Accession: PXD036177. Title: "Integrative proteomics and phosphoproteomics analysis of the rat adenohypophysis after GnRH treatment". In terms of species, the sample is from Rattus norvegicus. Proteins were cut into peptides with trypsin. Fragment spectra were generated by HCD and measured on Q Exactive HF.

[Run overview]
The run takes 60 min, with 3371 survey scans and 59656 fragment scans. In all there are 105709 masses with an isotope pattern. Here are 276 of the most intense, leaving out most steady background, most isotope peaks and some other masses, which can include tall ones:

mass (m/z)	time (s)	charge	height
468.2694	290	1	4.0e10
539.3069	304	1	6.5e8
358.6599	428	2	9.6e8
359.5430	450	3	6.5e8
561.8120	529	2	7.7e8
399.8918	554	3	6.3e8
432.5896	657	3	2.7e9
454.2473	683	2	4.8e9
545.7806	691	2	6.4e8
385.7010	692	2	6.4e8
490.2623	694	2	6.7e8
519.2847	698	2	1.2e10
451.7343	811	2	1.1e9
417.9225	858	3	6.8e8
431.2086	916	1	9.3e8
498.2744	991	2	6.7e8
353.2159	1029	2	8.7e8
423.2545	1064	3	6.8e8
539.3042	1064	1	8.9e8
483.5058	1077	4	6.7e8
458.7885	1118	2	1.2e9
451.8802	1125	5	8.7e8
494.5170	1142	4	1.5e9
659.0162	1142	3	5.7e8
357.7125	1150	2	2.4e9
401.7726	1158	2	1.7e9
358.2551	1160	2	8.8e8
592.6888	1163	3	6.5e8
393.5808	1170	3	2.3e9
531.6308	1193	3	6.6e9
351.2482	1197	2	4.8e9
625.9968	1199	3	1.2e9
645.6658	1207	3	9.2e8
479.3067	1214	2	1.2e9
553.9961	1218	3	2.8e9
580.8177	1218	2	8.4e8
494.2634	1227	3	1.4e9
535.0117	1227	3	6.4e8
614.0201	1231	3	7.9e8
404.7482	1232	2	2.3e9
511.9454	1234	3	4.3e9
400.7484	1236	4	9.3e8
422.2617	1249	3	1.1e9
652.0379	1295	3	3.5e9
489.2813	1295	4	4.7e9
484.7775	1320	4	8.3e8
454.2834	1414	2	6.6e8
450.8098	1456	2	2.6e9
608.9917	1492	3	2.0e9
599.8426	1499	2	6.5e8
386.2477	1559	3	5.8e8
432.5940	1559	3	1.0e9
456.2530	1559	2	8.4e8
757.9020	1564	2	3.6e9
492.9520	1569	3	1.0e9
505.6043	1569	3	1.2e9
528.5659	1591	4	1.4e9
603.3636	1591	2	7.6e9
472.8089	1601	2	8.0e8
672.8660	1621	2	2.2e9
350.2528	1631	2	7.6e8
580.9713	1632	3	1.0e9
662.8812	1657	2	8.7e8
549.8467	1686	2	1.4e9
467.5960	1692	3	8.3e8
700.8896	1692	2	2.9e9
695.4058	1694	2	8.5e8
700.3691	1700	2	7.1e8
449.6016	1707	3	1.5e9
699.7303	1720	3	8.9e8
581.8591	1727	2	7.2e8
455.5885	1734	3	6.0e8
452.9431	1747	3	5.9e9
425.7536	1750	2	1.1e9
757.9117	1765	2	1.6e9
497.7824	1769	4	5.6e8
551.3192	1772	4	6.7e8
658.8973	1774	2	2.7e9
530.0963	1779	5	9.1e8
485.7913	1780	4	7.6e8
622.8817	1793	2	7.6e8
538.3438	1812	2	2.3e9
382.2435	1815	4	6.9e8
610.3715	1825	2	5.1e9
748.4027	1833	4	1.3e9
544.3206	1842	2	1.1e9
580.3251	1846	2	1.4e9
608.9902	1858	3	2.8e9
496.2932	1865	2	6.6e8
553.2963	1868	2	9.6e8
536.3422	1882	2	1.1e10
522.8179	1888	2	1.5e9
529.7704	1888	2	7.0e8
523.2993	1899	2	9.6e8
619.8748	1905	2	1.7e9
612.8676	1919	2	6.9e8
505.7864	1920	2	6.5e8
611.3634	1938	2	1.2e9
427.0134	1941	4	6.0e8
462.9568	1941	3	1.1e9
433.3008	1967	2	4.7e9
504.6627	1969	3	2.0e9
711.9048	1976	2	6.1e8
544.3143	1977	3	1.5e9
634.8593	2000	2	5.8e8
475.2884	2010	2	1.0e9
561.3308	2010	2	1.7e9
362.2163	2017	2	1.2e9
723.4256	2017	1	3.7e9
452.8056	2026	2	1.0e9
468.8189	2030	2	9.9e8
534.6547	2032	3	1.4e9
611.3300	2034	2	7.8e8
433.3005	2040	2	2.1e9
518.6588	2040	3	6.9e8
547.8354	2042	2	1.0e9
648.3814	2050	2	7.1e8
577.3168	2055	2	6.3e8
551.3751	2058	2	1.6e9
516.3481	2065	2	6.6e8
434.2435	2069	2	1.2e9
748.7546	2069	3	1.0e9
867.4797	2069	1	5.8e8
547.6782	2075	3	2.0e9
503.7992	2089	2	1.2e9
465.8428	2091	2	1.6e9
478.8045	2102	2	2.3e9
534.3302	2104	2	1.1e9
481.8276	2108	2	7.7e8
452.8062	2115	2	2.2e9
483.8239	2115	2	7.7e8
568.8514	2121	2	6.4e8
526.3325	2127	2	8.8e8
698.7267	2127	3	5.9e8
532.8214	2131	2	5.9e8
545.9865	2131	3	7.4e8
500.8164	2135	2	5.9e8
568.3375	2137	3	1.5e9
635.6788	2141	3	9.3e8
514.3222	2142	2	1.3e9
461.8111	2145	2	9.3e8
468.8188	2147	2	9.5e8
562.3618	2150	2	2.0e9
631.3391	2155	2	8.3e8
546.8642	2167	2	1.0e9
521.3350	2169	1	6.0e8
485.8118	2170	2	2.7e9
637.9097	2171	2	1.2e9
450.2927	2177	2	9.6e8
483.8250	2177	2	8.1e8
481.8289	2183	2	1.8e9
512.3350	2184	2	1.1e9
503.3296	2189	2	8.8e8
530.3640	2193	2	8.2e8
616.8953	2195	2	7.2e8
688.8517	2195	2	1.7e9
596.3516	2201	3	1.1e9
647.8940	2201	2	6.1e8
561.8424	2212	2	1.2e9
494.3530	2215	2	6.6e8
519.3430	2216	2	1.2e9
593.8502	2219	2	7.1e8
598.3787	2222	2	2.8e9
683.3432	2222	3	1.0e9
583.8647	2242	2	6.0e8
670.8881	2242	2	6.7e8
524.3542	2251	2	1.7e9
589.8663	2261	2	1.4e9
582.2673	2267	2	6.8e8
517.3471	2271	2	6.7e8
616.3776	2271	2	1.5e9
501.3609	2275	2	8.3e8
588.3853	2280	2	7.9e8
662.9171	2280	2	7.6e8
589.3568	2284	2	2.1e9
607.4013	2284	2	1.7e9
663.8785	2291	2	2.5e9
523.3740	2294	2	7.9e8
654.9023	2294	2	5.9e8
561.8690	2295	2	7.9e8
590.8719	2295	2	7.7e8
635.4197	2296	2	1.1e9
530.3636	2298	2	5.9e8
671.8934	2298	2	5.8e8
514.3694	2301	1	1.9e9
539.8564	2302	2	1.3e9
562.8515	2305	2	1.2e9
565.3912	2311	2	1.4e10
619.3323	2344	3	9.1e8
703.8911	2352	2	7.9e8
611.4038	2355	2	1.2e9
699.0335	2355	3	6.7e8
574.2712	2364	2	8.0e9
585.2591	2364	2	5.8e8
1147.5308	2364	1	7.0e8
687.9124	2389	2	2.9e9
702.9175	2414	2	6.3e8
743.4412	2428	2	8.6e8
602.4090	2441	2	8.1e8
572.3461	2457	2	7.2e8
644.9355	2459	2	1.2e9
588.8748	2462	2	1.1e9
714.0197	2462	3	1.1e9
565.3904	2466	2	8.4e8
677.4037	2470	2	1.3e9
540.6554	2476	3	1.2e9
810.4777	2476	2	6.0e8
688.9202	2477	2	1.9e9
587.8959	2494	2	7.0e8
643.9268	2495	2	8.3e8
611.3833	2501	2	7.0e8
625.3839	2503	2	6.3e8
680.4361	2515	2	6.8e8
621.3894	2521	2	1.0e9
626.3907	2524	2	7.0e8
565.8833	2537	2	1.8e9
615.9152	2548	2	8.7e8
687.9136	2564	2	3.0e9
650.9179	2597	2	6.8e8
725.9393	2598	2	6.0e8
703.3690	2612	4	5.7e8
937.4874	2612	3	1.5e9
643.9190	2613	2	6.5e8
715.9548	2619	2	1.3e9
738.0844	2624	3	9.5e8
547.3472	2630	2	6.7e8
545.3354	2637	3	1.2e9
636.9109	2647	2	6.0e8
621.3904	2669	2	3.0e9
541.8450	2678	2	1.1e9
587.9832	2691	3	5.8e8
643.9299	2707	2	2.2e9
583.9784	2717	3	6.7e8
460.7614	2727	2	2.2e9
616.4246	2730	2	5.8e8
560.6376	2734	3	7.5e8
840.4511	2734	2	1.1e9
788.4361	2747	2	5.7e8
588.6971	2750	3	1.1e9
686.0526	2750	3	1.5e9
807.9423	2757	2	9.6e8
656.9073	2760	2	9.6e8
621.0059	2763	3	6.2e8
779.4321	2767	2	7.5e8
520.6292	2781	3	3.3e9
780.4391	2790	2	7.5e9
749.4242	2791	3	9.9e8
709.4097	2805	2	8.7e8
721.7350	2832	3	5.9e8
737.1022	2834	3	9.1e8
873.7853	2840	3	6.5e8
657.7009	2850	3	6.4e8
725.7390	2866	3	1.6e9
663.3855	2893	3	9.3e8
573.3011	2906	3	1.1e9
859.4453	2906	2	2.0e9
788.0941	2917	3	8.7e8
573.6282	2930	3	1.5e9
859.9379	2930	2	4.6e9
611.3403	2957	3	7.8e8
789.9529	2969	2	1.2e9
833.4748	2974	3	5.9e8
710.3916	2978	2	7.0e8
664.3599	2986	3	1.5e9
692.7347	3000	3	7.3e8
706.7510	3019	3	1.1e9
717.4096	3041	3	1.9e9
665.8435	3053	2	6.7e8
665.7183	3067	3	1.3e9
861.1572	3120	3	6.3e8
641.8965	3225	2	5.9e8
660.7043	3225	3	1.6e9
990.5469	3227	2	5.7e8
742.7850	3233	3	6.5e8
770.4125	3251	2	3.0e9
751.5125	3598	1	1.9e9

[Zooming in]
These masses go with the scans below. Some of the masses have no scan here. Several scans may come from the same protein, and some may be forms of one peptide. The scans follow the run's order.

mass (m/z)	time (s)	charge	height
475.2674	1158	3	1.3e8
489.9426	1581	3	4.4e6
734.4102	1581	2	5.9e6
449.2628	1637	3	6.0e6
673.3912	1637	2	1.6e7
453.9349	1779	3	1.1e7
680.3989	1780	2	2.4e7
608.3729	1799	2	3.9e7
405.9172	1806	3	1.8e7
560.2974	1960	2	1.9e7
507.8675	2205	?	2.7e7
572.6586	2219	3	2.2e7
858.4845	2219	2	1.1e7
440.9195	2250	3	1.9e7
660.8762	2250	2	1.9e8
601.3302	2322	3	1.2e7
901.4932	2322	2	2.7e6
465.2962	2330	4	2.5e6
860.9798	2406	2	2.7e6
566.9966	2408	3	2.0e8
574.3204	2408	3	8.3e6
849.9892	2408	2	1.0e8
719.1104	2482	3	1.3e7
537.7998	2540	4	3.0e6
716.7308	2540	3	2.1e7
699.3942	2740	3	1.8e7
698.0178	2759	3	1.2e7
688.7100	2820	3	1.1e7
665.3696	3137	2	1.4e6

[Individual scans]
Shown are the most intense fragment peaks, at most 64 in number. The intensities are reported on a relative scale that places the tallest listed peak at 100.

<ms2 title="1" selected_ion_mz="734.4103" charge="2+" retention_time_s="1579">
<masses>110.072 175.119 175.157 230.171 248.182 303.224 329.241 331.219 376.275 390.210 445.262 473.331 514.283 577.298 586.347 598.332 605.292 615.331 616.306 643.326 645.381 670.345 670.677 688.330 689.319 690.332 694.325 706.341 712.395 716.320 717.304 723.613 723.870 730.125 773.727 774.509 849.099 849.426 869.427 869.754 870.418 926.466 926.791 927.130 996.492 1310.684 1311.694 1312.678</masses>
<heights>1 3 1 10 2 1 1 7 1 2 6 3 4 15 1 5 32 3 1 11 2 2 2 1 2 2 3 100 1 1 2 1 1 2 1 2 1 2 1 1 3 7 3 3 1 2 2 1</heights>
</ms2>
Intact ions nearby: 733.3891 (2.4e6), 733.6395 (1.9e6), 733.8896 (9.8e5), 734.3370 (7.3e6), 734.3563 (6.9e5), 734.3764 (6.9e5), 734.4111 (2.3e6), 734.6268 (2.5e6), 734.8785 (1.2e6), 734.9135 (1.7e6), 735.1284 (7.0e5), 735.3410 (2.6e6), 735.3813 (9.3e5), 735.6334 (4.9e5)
First choice: (tmt)-GEYDVTTPK(tmt)
Confidence: 90%
From: AHNAK nucleoprotein (Ahnak, A0ABK0LFP9)
Ions assigned:
230.17  intact tag
376.28  y1
445.26  y6^2
473.33  y2
694.33  b4

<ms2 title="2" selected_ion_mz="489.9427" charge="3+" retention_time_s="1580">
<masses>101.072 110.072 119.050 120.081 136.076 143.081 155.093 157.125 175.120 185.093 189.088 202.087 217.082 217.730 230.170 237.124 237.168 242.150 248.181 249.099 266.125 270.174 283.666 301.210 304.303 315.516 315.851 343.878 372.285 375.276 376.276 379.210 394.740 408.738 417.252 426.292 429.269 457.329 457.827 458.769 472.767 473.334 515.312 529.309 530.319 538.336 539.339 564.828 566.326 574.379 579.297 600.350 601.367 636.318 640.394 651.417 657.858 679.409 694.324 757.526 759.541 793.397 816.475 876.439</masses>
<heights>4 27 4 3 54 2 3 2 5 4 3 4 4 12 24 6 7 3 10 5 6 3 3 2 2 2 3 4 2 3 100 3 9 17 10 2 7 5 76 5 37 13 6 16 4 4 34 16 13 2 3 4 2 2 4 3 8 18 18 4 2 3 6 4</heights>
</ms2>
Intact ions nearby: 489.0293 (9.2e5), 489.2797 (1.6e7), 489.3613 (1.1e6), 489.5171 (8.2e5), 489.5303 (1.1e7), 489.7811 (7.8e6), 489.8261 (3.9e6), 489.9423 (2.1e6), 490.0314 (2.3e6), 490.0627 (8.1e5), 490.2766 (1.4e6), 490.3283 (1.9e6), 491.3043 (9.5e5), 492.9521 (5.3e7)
The same neutral mass as scan 1, at another charge and at about the same time. Recurring here: that scan's b4, y1 and y2.
First choice: (tmt)-GEYDVTTPK(tmt)
Confidence: 99%
From: AHNAK nucleoprotein (Ahnak, A0ABK0LFP9)
Ions assigned:
136.08  immonium Y
230.17  intact tag
237.17  y2^2
376.28  y1
473.33  y2
574.38  y3
579.30  b3
694.32  b4
793.40  b5
876.44  b6-H2O

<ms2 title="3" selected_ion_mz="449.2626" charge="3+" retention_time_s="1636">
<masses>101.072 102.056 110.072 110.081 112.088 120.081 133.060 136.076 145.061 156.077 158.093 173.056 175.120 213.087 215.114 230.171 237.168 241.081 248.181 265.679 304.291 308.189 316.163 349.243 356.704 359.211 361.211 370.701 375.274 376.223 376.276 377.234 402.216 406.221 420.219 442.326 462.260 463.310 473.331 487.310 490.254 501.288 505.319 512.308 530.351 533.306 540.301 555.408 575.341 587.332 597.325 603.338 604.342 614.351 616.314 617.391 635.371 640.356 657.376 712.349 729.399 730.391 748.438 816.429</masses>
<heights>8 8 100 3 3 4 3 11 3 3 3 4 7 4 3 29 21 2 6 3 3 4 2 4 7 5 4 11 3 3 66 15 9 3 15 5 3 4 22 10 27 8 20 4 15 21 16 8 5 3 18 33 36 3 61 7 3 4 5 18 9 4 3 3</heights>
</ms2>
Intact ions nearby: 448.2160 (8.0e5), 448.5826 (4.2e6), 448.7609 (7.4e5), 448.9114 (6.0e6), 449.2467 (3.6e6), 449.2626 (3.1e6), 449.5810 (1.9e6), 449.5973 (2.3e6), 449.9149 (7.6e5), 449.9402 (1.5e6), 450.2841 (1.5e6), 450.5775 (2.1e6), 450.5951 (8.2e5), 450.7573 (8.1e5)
First choice: (tmt)-GDVDISGPK(tmt)
Confidence: 99%
From: AHNAK nucleoprotein (Ahnak, A0ABK0LFP9)
Ions assigned:
230.17  intact tag
237.17  y2^2
265.68  y3^2
376.28  y1
402.22  b2
473.33  y2
501.29  b3
530.35  y3
616.31  b4
729.40  b5
816.43  b6

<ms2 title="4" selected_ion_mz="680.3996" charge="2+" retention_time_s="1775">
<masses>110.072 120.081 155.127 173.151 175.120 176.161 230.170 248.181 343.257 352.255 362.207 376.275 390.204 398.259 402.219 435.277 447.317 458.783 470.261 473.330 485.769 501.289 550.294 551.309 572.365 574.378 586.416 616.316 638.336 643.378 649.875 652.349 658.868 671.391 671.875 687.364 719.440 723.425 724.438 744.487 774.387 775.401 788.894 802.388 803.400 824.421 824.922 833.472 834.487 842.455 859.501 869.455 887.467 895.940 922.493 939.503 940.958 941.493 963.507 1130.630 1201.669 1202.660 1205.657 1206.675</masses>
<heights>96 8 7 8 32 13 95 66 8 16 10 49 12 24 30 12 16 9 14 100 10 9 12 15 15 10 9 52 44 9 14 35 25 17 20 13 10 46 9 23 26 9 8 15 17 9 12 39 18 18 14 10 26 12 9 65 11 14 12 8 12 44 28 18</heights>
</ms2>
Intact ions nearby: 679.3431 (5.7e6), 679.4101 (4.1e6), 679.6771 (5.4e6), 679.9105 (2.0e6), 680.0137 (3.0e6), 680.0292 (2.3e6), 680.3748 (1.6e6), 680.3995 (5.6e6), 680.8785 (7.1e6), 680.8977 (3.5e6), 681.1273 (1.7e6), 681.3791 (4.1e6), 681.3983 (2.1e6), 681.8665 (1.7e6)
First choice: (tmt)-GDVDASLPK(tmt)
Confidence: 99%
From: AHNAK nucleoprotein (Ahnak, A0ABK0LFP9)
Ions assigned:
230.17  intact tag
376.28  y1
402.22  b2
473.33  y2
501.29  b3
586.42  y3
616.32  b4
671.39  precursor-H2O^2
671.88  precursor-NH3^2
687.36  b5
744.49  y5
774.39  b6
859.50  y6
869.46  b7-H2O
887.47  b7
Looks chimeric with: (tmt)-AGLTFNHEPPLSQNQR, 3+, precursor 680.03. Ions: y1 175.12, b4 572.37, b6 833.47, y7 842.46, y8 939.50

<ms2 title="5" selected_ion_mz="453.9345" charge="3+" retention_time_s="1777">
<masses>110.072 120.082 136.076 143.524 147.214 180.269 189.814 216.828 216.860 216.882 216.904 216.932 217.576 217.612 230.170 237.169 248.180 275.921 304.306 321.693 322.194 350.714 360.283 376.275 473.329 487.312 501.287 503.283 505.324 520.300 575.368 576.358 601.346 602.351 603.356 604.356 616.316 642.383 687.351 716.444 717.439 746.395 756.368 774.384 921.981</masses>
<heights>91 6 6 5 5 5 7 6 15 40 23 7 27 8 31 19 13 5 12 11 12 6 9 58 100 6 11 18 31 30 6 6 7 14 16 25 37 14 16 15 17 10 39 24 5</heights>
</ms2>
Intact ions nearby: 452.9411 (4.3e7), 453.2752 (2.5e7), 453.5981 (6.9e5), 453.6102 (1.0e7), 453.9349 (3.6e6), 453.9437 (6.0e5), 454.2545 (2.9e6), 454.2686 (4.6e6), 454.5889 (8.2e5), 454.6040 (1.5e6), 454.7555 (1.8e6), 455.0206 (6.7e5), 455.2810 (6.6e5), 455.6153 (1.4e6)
The same neutral mass as scan 4, at another charge and at about the same time. Shared peaks include that scan's b3, b4, b5, b6, y1 and y2.
First choice: (tmt)-GDVDASLPK(tmt)
Confidence: 99%
From: AHNAK nucleoprotein (Ahnak, A0ABK0LFP9)
Ions assigned:
230.17  intact tag
237.17  y2^2
376.28  y1
473.33  y2
501.29  b3
616.32  b4
687.35  b5
756.37  b6-H2O
774.38  b6

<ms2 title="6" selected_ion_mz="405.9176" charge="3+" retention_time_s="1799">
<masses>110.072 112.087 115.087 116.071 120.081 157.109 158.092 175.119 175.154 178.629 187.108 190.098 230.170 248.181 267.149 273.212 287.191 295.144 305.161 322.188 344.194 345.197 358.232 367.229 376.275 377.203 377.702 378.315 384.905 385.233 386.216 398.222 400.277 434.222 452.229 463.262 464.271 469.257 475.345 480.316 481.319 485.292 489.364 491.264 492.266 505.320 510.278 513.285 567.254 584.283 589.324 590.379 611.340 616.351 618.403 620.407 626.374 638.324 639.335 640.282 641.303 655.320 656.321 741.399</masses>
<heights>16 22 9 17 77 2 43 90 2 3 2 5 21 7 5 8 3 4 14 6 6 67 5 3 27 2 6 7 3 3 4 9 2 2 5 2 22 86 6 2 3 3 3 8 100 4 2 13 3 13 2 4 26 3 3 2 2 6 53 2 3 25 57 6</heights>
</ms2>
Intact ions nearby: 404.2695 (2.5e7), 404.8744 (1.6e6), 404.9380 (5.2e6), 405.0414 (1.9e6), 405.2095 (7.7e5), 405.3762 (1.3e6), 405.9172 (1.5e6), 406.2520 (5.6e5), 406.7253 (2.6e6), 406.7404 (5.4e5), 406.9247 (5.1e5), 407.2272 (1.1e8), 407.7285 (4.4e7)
First choice: (tmt)-GPELDVK(tmt)
Confidence: 90%
From: AHNAK nucleoprotein (Ahnak, A0ABK0LFP9)
Ions assigned:
230.17  intact tag
287.19  b1
376.28  y1
475.35  y2
485.29  a3
513.29  b3
590.38  y3
626.37  b4
741.40  b5

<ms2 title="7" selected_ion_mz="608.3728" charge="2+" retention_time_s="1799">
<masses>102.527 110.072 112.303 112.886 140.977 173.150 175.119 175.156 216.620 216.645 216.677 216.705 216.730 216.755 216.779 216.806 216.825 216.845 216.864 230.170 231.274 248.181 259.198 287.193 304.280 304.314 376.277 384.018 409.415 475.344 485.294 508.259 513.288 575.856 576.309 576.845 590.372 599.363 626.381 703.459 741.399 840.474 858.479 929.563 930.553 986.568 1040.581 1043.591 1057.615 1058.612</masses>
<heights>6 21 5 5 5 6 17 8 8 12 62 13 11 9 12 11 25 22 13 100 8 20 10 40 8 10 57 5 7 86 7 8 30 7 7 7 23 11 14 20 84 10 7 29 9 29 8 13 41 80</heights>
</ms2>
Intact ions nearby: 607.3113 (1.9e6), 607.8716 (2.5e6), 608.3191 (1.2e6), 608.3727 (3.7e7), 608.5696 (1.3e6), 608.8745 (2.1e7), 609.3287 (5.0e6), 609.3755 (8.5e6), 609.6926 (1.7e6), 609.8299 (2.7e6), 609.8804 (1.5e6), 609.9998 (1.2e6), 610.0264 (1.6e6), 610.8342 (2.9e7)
Same neutral mass as scan 6, at another charge and at about the same time. The peaks in common include that scan's b1, b3, b4, b5, y1, y2 and y3.
First choice: (tmt)-GPELDVK(tmt)
Confidence: 95%
From: AHNAK nucleoprotein (Ahnak, A0ABK0LFP9)
Ions assigned:
230.17  intact tag
259.20  a1
287.19  b1
376.28  y1
475.34  y2
485.29  a3
513.29  b3
590.37  y3
599.36  precursor-H2O^2
626.38  b4
703.46  y4
741.40  b5
840.47  b6
929.56  y6

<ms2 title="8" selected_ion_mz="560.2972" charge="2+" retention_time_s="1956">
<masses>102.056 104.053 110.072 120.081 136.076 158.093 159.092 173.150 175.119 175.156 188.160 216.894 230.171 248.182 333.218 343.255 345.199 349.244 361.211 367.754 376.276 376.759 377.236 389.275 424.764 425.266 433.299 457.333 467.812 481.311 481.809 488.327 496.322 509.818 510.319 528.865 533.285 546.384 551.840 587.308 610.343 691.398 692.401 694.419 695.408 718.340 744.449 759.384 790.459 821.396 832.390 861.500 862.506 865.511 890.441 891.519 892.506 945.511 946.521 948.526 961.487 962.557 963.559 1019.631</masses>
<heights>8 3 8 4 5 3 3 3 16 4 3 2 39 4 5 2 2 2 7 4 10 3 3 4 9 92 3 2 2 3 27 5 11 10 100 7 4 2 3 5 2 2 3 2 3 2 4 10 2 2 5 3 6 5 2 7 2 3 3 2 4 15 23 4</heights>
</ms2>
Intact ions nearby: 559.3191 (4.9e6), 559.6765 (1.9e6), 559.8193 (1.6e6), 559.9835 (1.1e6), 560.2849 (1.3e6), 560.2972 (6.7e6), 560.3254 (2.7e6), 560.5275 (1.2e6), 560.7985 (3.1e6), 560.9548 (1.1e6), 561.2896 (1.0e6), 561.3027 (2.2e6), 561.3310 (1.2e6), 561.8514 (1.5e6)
First choice: (tmt)-MPEMNIR
Confidence: 90%
From: AHNAK nucleoprotein (Ahnak, A0ABK0LFP9)
Ions assigned:
102.06  immonium E
104.05  immonium M
158.09  y1-NH3
175.12  y1
230.17  intact tag
333.22  a1
361.21  b1
533.29  y4
587.31  b3
718.34  b4
759.38  y6
832.39  b5

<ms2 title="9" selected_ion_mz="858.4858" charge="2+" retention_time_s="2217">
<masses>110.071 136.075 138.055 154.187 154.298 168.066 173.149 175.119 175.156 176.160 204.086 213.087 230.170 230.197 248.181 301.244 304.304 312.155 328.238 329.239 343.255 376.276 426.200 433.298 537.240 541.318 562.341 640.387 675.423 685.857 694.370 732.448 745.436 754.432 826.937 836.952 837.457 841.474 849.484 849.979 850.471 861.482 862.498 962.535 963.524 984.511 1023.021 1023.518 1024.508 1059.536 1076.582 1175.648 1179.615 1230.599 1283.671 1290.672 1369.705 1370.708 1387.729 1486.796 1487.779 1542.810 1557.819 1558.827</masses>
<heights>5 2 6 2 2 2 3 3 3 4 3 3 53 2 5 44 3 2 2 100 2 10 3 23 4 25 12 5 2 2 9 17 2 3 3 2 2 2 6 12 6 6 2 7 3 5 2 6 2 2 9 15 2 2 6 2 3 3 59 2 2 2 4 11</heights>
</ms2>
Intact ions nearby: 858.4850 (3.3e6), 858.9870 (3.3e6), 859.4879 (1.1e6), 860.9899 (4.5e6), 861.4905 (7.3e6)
First choice: (tmt)-VPDVNTEGLEGK(tmt)
Confidence: 99%
From: AHNAK nucleoprotein (Ahnak, A0ABK0LFP9)
Ions assigned:
213.09  internal PD
230.17  intact tag
301.24  a1
312.16  internal PDV
329.24  b1
376.28  y1
426.20  internal PDVN
433.30  y2
541.32  b3
562.34  y3
640.39  b4
675.42  y4
685.86  y11-NH3^2
694.37  y11^2
732.45  y5
754.43  b5
849.48  precursor-H2O^2
849.98  precursor-H2O^2 M+1
861.48  y6
962.54  y7
984.51  b7
1024.51  b8-NH3
1076.58  y8
1175.65  y9
1283.67  b10
1290.67  y10
1369.71  y11-H2O
1370.71  y11-NH3
1387.73  y11

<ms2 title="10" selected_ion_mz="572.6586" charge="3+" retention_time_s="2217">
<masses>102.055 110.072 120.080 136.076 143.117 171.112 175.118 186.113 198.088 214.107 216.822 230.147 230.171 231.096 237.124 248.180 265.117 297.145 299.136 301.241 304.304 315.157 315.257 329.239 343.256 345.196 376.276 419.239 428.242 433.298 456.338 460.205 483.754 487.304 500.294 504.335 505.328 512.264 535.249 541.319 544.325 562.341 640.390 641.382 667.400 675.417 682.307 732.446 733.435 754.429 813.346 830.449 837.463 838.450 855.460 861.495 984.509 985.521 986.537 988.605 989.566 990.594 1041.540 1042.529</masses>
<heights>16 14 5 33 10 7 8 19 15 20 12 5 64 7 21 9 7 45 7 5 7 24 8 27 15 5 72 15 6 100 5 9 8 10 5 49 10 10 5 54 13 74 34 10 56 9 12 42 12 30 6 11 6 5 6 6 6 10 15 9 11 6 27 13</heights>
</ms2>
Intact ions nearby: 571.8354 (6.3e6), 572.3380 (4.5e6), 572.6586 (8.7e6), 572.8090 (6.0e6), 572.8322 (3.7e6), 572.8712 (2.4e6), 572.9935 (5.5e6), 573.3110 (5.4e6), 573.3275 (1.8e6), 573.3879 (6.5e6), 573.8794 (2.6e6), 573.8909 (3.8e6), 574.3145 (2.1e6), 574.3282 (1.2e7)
Same neutral mass as scan 9, at another charge and at about the same time. Shared peaks include that scan's b4, b5, y1, y2, y3, y4, y5 and y6.
First choice: (tmt)-VPDVNTEGLEGK(tmt)
Confidence: 99%
From: AHNAK nucleoprotein (Ahnak, A0ABK0LFP9)
Ions assigned:
102.06  immonium E
143.12  internal GL-CO
171.11  internal GL
230.17  intact tag
231.10  internal TE
301.24  a1
329.24  b1
376.28  y1
433.30  y2
541.32  b3
544.33  y3-H2O
562.34  y3
640.39  b4
675.42  y4
732.45  y5
754.43  b5
837.46  b6-H2O
838.45  b6-NH3
861.50  y6
1041.54  b8

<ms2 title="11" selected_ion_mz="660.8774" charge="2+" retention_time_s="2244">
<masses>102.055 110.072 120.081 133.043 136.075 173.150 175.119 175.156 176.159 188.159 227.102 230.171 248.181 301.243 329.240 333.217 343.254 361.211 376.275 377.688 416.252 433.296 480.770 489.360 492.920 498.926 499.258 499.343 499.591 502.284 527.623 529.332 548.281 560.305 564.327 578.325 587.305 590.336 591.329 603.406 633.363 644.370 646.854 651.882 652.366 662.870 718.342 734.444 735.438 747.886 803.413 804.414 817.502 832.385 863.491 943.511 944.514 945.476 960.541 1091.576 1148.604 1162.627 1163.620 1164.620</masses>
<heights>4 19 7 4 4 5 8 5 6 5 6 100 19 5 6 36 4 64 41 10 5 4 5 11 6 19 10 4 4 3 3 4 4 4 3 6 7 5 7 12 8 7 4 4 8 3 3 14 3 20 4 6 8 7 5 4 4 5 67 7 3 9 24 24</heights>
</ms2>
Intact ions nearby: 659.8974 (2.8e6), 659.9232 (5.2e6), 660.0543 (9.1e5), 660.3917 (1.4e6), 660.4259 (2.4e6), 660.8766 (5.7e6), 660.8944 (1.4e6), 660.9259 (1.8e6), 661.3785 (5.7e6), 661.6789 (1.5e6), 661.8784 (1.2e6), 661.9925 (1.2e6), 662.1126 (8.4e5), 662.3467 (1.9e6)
First choice: (tmt)-MPEMNIK(tmt)
Confidence: 99%
From: AHNAK nucleoprotein (Ahnak, A0ABK0LFP9)
Ions assigned:
102.06  immonium E
230.17  intact tag
333.22  a1
361.21  b1
376.28  y1
480.77  y6^2
489.36  y2
587.31  b3
603.41  y3
652.37  precursor-NH3^2
718.34  b4
734.44  y4
832.39  b5
863.49  y5
943.51  y6-NH3
944.51  y6-NH3 M+1
945.48  b6
960.54  y6

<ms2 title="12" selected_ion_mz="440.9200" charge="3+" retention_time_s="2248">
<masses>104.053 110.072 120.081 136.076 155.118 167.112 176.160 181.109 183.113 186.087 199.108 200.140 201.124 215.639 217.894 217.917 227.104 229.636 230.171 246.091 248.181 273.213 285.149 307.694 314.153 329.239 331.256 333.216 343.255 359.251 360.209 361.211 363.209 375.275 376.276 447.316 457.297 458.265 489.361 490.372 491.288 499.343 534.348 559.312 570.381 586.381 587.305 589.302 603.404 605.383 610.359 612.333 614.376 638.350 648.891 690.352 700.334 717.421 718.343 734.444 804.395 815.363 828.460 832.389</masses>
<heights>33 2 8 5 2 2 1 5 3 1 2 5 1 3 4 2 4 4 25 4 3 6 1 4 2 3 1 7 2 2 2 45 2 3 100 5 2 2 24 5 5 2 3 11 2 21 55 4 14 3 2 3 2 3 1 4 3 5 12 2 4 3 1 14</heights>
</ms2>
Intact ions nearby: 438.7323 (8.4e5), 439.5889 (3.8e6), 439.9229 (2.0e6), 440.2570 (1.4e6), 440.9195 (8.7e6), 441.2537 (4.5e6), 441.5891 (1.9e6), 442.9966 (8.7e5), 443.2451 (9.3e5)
Same neutral mass as scan 11, at another charge and at about the same time. Recurring here: scan 11's b1, b3, b4, b5, y1, y2, y3 and y4.
First choice: (tmt)-MPEMNIK(tmt)
Confidence: 99%
From: AHNAK nucleoprotein (Ahnak, A0ABK0LFP9)
Ions assigned:
104.05  immonium M
199.11  internal PE-CO
227.10  internal PE
230.17  intact tag
246.09  internal MN
333.22  a1
359.25  y1-NH3
361.21  b1
376.28  y1
458.27  b2
489.36  y2
559.31  a3
586.38  y3-NH3
587.31  b3
603.40  y3
690.35  a4
700.33  b4-H2O
717.42  y4-NH3
718.34  b4
734.44  y4
804.40  a5
815.36  b5-NH3
832.39  b5

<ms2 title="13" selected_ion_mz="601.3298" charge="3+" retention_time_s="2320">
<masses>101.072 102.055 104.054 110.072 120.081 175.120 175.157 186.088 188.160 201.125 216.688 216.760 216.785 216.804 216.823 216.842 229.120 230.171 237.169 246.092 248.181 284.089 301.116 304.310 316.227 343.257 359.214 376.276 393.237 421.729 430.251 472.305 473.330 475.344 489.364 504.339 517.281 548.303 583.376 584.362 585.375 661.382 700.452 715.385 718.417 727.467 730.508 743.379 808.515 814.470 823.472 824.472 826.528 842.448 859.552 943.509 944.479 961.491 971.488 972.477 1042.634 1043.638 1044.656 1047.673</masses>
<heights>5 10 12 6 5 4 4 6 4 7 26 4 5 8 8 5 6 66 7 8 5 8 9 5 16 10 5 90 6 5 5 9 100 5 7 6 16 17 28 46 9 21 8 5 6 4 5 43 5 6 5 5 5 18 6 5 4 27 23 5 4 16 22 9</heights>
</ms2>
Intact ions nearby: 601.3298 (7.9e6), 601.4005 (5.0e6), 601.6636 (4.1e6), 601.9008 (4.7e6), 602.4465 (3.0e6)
First choice: (tmt)-AESPEVEMNLPK(tmt)
Confidence: 99%
From: AHNAK nucleoprotein (Ahnak, A0ABK0LFP9)
Ions assigned:
102.06  immonium E
104.05  immonium M
230.17  intact tag
237.17  y2^2
376.28  y1
430.25  b2
473.33  y2
517.28  b3
700.45  y4
715.39  a5
743.38  b5
814.47  y5-NH3
842.45  b6
943.51  y6-NH3
971.49  b7

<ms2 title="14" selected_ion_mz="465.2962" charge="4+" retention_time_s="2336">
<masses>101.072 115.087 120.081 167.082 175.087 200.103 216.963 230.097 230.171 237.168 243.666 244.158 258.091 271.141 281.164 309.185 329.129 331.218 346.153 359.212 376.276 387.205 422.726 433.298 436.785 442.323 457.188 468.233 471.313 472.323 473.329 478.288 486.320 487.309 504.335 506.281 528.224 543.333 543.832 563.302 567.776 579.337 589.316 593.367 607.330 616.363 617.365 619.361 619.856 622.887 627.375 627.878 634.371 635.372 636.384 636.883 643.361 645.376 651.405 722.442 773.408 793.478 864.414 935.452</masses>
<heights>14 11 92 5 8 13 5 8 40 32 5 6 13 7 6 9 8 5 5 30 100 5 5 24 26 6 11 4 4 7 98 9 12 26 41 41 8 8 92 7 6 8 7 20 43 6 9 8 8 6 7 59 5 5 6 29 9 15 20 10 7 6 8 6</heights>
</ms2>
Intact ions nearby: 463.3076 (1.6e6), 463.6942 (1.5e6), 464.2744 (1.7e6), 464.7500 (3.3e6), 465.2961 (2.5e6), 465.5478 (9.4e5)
First choice: (tmt)-IK(tmt)GDVDVSLPK(tmt)
Confidence: 99%
From: AHNAK nucleoprotein (Ahnak, A0ABK0LFP9)
Ions assigned:
230.17  intact tag
237.17  y2^2
376.28  y1
436.79  b4^2
473.33  y2
486.32  b5^2
543.83  b6^2
593.37  b7^2
627.88  b8-H2O^2
636.88  b8^2
Looks chimeric with: (tmt)-EFTPC(cam)AQAAFQK(tmt), 4+, precursor 464.75. Ions: y2 504.34, b2 506.28, b3 607.33, y3 651.41, y4 722.44, y5 793.48, b5 864.41, b6 935.45

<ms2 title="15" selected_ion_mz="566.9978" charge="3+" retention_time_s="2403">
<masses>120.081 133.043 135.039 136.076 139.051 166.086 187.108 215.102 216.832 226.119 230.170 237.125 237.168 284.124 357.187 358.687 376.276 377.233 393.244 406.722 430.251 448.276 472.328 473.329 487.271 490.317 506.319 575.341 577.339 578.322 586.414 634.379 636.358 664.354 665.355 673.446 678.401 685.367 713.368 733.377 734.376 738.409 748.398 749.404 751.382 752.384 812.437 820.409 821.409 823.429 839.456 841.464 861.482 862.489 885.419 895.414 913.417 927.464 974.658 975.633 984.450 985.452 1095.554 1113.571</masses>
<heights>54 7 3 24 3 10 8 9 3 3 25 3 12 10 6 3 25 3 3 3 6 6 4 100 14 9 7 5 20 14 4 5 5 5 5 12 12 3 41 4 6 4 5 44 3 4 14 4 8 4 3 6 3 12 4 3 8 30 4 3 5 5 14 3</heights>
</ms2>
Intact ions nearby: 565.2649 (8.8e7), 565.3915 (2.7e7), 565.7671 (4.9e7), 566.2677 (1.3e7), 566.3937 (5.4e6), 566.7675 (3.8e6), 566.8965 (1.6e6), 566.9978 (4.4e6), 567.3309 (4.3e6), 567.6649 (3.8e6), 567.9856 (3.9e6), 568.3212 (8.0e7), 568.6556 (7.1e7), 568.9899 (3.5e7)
First choice: (tmt)-AEGPEVDVSLPK(tmt)
Confidence: 99%
From: AHNAK nucleoprotein (Ahnak, A0ABK0LFP9)
Ions assigned:
230.17  intact tag
237.17  y2^2
284.12  internal EGP
376.28  y1
430.25  b2
473.33  y2
487.27  b3
586.41  y3
673.45  y4
713.37  b5
812.44  b6
927.46  b7
1095.55  b9-H2O
1113.57  b9

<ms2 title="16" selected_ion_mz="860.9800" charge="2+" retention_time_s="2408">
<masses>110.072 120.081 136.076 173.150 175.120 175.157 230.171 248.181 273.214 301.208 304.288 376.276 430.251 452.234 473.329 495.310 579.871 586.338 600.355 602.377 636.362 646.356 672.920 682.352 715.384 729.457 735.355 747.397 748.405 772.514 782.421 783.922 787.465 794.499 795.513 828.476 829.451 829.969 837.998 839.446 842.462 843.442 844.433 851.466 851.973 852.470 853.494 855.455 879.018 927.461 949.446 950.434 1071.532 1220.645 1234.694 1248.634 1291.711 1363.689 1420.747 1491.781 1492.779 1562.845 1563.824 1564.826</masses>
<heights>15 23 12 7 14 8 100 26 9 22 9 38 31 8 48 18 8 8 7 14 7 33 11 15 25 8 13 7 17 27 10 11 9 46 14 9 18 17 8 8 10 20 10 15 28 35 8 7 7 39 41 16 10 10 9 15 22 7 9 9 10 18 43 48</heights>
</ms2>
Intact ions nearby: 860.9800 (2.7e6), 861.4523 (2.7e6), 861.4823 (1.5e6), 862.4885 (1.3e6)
Compared with scan 15, the neutral mass is about 21.97 Da heavier. Recurring here: scan 15's b2, y1 and y2. Shifted by that mass: scan 15's b7 to 949.45.
First choice: (tmt)-AEGPEVDVSLPK(tmt) and a sodium ion in place of a proton (+21.982 Da), position not fixed by the fragments
Confidence: 90%
From: AHNAK nucleoprotein (Ahnak, A0ABK0LFP9)
Ions assigned:
230.17  intact tag
273.21  a1
301.21  b1
376.28  y1
430.25  b2
473.33  y2
646.36  y10^2
772.51  y5
851.97  precursor-H2O^2
852.47  precursor-NH3^2
949.45  b7
1234.69  y9
1248.63  b10
1291.71  y10
1420.75  y11

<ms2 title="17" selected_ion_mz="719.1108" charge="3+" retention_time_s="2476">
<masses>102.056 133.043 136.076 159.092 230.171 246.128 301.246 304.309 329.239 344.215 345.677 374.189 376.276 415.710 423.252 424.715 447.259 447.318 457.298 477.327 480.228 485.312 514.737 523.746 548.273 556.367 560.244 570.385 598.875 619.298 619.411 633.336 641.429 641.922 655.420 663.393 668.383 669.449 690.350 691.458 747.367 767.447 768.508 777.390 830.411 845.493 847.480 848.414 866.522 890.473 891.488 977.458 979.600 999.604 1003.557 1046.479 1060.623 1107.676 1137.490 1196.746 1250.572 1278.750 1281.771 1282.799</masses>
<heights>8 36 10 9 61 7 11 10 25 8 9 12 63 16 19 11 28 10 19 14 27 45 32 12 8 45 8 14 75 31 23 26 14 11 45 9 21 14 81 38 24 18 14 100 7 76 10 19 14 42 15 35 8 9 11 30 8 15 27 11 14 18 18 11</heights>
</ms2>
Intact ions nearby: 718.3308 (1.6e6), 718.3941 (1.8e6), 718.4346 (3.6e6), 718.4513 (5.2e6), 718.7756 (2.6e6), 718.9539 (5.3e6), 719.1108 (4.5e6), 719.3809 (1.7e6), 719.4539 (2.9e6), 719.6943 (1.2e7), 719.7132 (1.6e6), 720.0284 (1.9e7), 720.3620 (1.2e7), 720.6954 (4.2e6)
First choice: (tmt)-LK(tmt)GPDINLPEGSVK(tmt) isolated at M+1
Confidence: 55%
From: AHNAK nucleoprotein (Ahnak, A0ABK0LFP9), if the peptide is right
Ions assigned:
102.06  immonium E
230.17  intact tag
376.28  y1
423.25  y6^2
485.31  b5^2
598.88  b7^2
655.42  b8^2
845.49  y6
1196.75  b7

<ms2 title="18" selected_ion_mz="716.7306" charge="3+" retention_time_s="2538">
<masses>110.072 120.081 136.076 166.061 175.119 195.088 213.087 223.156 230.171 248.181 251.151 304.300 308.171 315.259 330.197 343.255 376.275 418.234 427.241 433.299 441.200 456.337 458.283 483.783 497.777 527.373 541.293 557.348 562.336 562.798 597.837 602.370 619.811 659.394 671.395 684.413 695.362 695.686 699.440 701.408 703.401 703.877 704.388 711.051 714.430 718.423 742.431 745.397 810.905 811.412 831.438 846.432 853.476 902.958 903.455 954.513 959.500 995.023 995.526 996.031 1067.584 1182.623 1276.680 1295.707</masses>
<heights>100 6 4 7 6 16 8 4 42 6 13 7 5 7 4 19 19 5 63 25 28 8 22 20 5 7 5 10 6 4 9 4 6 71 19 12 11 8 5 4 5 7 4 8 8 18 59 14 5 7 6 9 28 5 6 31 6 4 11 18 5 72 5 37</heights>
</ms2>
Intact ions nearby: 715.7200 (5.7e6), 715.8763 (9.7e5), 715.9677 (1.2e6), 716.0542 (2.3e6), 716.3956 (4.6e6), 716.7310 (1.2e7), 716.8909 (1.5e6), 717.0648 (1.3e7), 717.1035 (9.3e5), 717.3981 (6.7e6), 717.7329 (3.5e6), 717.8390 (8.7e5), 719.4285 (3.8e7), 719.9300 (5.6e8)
First choice: (tmt)-LDVNAPDIDIHGPEGK(tmt)
Confidence: 99%
From: AHNAK nucleoprotein (Ahnak, A0ABK0LFP9)
Ions assigned:
110.07  immonium H
195.09  internal HG
213.09  internal PD
223.16  internal IH-CO
230.17  intact tag
251.15  internal IH
308.17  internal IHG
315.26  a1
330.20  y4^2
343.26  b1
376.28  y1
418.23  y6-H2O^2
427.24  y6^2
433.30  y2
441.20  internal PDID
458.28  b2
483.78  y7^2
541.29  y8^2
557.35  b3
562.34  y3
597.84  y9^2
659.39  y4
671.40  b4
695.36  y11-NH3^2
703.88  y11^2
711.05  precursor-NH3^3
742.43  b5
745.40  b12^2
853.48  y6
903.46  y15^2
954.51  b7
1067.58  b8
1182.62  b9
1295.71  b10

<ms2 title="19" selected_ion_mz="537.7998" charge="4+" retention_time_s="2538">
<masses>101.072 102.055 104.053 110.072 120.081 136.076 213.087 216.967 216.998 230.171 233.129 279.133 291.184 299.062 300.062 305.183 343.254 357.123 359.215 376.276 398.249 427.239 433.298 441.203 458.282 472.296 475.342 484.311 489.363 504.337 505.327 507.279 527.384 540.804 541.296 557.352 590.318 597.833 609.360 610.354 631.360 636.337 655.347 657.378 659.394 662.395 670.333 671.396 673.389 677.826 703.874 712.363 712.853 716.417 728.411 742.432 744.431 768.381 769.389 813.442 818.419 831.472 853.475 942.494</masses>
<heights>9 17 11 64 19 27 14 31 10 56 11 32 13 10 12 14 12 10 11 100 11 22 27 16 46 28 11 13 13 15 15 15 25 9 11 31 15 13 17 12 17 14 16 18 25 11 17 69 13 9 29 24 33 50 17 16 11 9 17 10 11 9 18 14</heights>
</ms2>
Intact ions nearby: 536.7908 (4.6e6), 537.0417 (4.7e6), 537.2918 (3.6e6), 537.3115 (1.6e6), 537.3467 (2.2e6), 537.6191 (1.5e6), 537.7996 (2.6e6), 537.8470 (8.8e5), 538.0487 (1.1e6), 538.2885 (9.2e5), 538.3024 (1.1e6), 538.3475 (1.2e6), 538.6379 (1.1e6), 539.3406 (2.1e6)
The same neutral mass as scan 18, in a different charge state and at about the same time. The peaks in common include that scan's y1, y2, y4, y6, y6^2, y8^2, y9^2 and y11^2.
First choice: (tmt)-LDVNAPDIDIHGPEGK(tmt)
Confidence: 99%
From: AHNAK nucleoprotein (Ahnak, A0ABK0LFP9)
Ions assigned:
102.06  immonium E
110.07  immonium H
213.09  internal PD
230.17  intact tag
343.25  b1
376.28  y1
427.24  y6^2
433.30  y2
458.28  b2
541.30  y8^2
557.35  b3
597.83  y9^2
655.35  y10^2
659.39  y4
671.40  b4
703.87  y11^2
716.42  y5
742.43  b5
853.48  y6

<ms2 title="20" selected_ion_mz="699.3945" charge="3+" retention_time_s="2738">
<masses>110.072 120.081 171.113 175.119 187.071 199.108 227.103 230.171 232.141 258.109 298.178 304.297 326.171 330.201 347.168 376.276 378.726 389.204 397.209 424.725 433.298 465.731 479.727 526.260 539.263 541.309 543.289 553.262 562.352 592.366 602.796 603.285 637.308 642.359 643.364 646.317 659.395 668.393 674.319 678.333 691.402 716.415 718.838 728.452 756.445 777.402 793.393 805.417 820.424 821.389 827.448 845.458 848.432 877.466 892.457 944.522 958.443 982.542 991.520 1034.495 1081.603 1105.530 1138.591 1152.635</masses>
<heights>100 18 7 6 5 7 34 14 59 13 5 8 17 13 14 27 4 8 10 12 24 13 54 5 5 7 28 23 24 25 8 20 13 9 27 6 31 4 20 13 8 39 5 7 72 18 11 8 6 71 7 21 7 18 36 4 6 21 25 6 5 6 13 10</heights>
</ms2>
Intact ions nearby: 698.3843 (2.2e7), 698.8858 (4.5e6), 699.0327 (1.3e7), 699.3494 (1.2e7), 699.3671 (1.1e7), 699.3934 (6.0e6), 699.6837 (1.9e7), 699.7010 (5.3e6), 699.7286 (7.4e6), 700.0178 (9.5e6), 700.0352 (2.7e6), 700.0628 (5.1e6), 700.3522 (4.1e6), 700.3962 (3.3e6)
First choice: (tmt)-LDANIPEVAVEGPEGK(tmt)
Confidence: 99%
From: AHNAK nucleoprotein (Ahnak, A0ABK0LFP9)
Ions assigned:
230.17  intact tag
326.17  internal PEV
330.20  y4^2
376.28  y1
397.21  internal PEVA
433.30  y2
642.36  y4-NH3
643.36  b4
659.40  y4
716.42  y5
728.45  a5
756.45  b5
827.45  y6-H2O
845.46  y6
877.47  y15^2
944.52  y7
982.54  b7
1081.60  b8
1152.64  b9

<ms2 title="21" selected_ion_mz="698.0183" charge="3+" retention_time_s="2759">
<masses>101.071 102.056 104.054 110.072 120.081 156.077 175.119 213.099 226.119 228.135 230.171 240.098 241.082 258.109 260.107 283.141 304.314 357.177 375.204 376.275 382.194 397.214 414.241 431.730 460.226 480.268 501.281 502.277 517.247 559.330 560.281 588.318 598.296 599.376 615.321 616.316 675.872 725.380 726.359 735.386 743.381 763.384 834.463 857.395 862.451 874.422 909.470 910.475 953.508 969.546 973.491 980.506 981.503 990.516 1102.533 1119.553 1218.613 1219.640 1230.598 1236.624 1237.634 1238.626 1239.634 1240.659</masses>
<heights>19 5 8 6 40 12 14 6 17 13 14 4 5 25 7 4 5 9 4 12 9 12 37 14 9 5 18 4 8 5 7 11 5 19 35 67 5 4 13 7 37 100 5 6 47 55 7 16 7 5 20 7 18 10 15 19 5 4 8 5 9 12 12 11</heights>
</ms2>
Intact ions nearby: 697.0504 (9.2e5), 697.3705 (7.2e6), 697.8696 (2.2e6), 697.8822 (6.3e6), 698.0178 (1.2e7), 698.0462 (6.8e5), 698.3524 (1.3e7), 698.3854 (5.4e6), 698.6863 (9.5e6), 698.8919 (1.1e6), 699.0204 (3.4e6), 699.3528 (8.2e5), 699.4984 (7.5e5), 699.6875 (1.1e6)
First choice: (tmt)-DDGVFVQEVMQNSPAAR
Confidence: 99%
From: AHNAK nucleoprotein (Ahnak, A0ABK0LFP9)
Ions assigned:
101.07  immonium Q
102.06  immonium E
104.05  immonium M
120.08  immonium F
175.12  y1
228.14  internal VQ
230.17  intact tag
240.10  internal QE-H2O
258.11  internal QE
260.11  internal MQ
357.18  internal VQE
375.20  internal FVQ
460.23  b2
501.28  y5
517.25  b3
588.32  a4
615.32  y6
616.32  b4
726.36  y7-NH3
735.39  a5
743.38  y7
763.38  b5
834.46  a6
857.40  y8-NH3
862.45  b6
874.42  y8
973.49  y9
990.52  b7
1102.53  y10
1119.55  b8
1218.61  b9
1230.60  y11

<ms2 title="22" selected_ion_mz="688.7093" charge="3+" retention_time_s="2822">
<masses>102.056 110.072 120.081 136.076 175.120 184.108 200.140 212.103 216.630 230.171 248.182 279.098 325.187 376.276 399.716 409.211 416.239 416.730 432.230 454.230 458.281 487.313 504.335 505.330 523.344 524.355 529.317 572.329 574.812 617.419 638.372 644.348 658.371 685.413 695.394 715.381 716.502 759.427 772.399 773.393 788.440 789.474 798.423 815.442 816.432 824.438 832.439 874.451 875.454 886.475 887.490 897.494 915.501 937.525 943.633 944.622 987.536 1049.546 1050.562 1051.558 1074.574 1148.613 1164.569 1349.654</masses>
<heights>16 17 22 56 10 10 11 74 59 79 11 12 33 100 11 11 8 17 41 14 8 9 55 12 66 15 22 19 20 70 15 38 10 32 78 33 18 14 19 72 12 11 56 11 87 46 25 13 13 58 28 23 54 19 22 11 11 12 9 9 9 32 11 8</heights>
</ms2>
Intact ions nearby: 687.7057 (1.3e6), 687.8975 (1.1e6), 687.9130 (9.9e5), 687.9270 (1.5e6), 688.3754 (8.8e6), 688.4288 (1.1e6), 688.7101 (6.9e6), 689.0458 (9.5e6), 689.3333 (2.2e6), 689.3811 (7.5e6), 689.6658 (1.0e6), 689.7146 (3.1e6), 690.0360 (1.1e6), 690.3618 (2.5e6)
First choice: (tmt)-GELDATVPNLEGDFK(tmt) isolated at M+1
Confidence: 99%
From: AHNAK nucleoprotein (Ahnak, A0ABK0LFP9)
Ions assigned:
102.06  immonium E
120.08  immonium F
184.11  internal PN-CO
212.10  internal PN
230.17  intact tag
325.19  internal PNL
376.28  y1
416.24  b2
454.23  internal PNLE
523.34  y2
529.32  b3
574.81  y8^2
638.37  y3
644.35  b4
695.39  y4
715.38  b5
788.44  a6
798.42  b6-H2O
815.44  y13-H2O^2
816.43  b6
824.44  y5
897.49  b7-H2O
915.50  b7
937.53  y6
1051.56  y7
1148.61  y8

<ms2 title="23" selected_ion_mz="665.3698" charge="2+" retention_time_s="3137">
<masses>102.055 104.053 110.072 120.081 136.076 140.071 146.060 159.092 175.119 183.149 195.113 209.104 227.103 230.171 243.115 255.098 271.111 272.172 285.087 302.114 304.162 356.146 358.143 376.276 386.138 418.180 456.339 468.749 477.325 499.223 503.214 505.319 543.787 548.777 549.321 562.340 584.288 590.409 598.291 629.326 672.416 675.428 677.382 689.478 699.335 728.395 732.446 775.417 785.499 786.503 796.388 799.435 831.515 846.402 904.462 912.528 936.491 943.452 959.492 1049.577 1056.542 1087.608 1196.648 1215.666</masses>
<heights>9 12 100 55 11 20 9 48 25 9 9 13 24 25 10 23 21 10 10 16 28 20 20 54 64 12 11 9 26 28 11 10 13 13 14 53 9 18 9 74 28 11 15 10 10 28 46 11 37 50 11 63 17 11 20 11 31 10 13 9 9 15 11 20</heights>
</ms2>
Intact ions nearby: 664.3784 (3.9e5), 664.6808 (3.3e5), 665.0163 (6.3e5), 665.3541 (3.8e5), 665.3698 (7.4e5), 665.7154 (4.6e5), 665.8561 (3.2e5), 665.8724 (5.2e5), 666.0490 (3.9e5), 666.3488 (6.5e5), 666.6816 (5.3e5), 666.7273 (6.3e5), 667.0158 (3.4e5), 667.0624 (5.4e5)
First choice: (ac)-MPDIDLNLK(tmt)
Confidence: 95%
From: AHNAK nucleoprotein (Ahnak, A0ABK0LFP9)
Ions assigned:
104.05  immonium M
230.17  intact tag
243.12  a2
271.11  b2
358.14  a3
376.28  y1
386.14  b3
499.22  b4
831.52  y5

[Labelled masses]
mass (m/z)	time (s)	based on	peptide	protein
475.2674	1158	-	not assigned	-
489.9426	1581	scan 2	(tmt)-GEYDVTTPK(tmt)	Ahnak
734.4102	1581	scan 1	(tmt)-GEYDVTTPK(tmt)	Ahnak
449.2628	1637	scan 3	(tmt)-GDVDISGPK(tmt)	Ahnak
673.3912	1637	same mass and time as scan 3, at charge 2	(tmt)-GDVDISGPK(tmt)	Ahnak
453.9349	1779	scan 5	(tmt)-GDVDASLPK(tmt)	Ahnak
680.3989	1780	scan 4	(tmt)-GDVDASLPK(tmt)	Ahnak
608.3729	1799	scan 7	(tmt)-GPELDVK(tmt)	Ahnak
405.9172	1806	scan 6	(tmt)-GPELDVK(tmt)	Ahnak
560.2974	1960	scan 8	(tmt)-MPEMNIR	Ahnak
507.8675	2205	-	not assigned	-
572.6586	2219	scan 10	(tmt)-VPDVNTEGLEGK(tmt)	Ahnak
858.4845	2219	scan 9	(tmt)-VPDVNTEGLEGK(tmt)	Ahnak
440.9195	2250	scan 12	(tmt)-MPEMNIK(tmt)	Ahnak
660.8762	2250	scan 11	(tmt)-MPEMNIK(tmt)	Ahnak
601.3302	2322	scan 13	(tmt)-AESPEVEMNLPK(tmt)	Ahnak
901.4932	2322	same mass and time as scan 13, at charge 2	(tmt)-AESPEVEMNLPK(tmt)	Ahnak
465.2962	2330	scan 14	(tmt)-IK(tmt)GDVDVSLPK(tmt)	Ahnak
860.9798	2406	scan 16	(tmt)-AEGPEVDVSLPK(tmt) with a sodium ion in place of a proton (+21.982 Da) (unlocalised)	Ahnak
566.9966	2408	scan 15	(tmt)-AEGPEVDVSLPK(tmt)	Ahnak
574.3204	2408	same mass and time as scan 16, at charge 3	(tmt)-AEGPEVDVSLPK(tmt) plus a sodium ion in place of a proton (+21.982 Da), site not determined	Ahnak
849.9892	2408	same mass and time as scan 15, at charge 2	(tmt)-AEGPEVDVSLPK(tmt)	Ahnak
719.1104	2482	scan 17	(tmt)-LK(tmt)GPDINLPEGSVK(tmt) isolated at M+1 (uncertain)	Ahnak, if the peptide is right
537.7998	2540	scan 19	(tmt)-LDVNAPDIDIHGPEGK(tmt)	Ahnak
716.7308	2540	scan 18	(tmt)-LDVNAPDIDIHGPEGK(tmt)	Ahnak
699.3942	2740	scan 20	(tmt)-LDANIPEVAVEGPEGK(tmt)	Ahnak
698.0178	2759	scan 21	(tmt)-DDGVFVQEVMQNSPAAR	Ahnak
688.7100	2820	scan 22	(tmt)-GELDATVPNLEGDFK(tmt) isolated at M+1	Ahnak
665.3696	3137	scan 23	(ac)-MPDIDLNLK(tmt)	Ahnak

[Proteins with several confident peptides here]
- Scans 1, 2, 3, 4, 5, 6, 7, 8, 9, 10, 11, 12, 13, 14, 15, 16, 18, 19, 20, 21, 22 and 23: 15 peptides of AHNAK nucleoprotein (Ahnak, A0ABK0LFP9). These scans cover residues 65-81, 745-753, 838-844, 922-933, 947-958, 966-972, 1420-1431, 2162-2168, 2172-2187, 2288-2296, 2412-2422, 2695-2710, 2730-2738, 2744-2752 and 2866-2880 of its 5678 residues. Scan 17 may belong here too.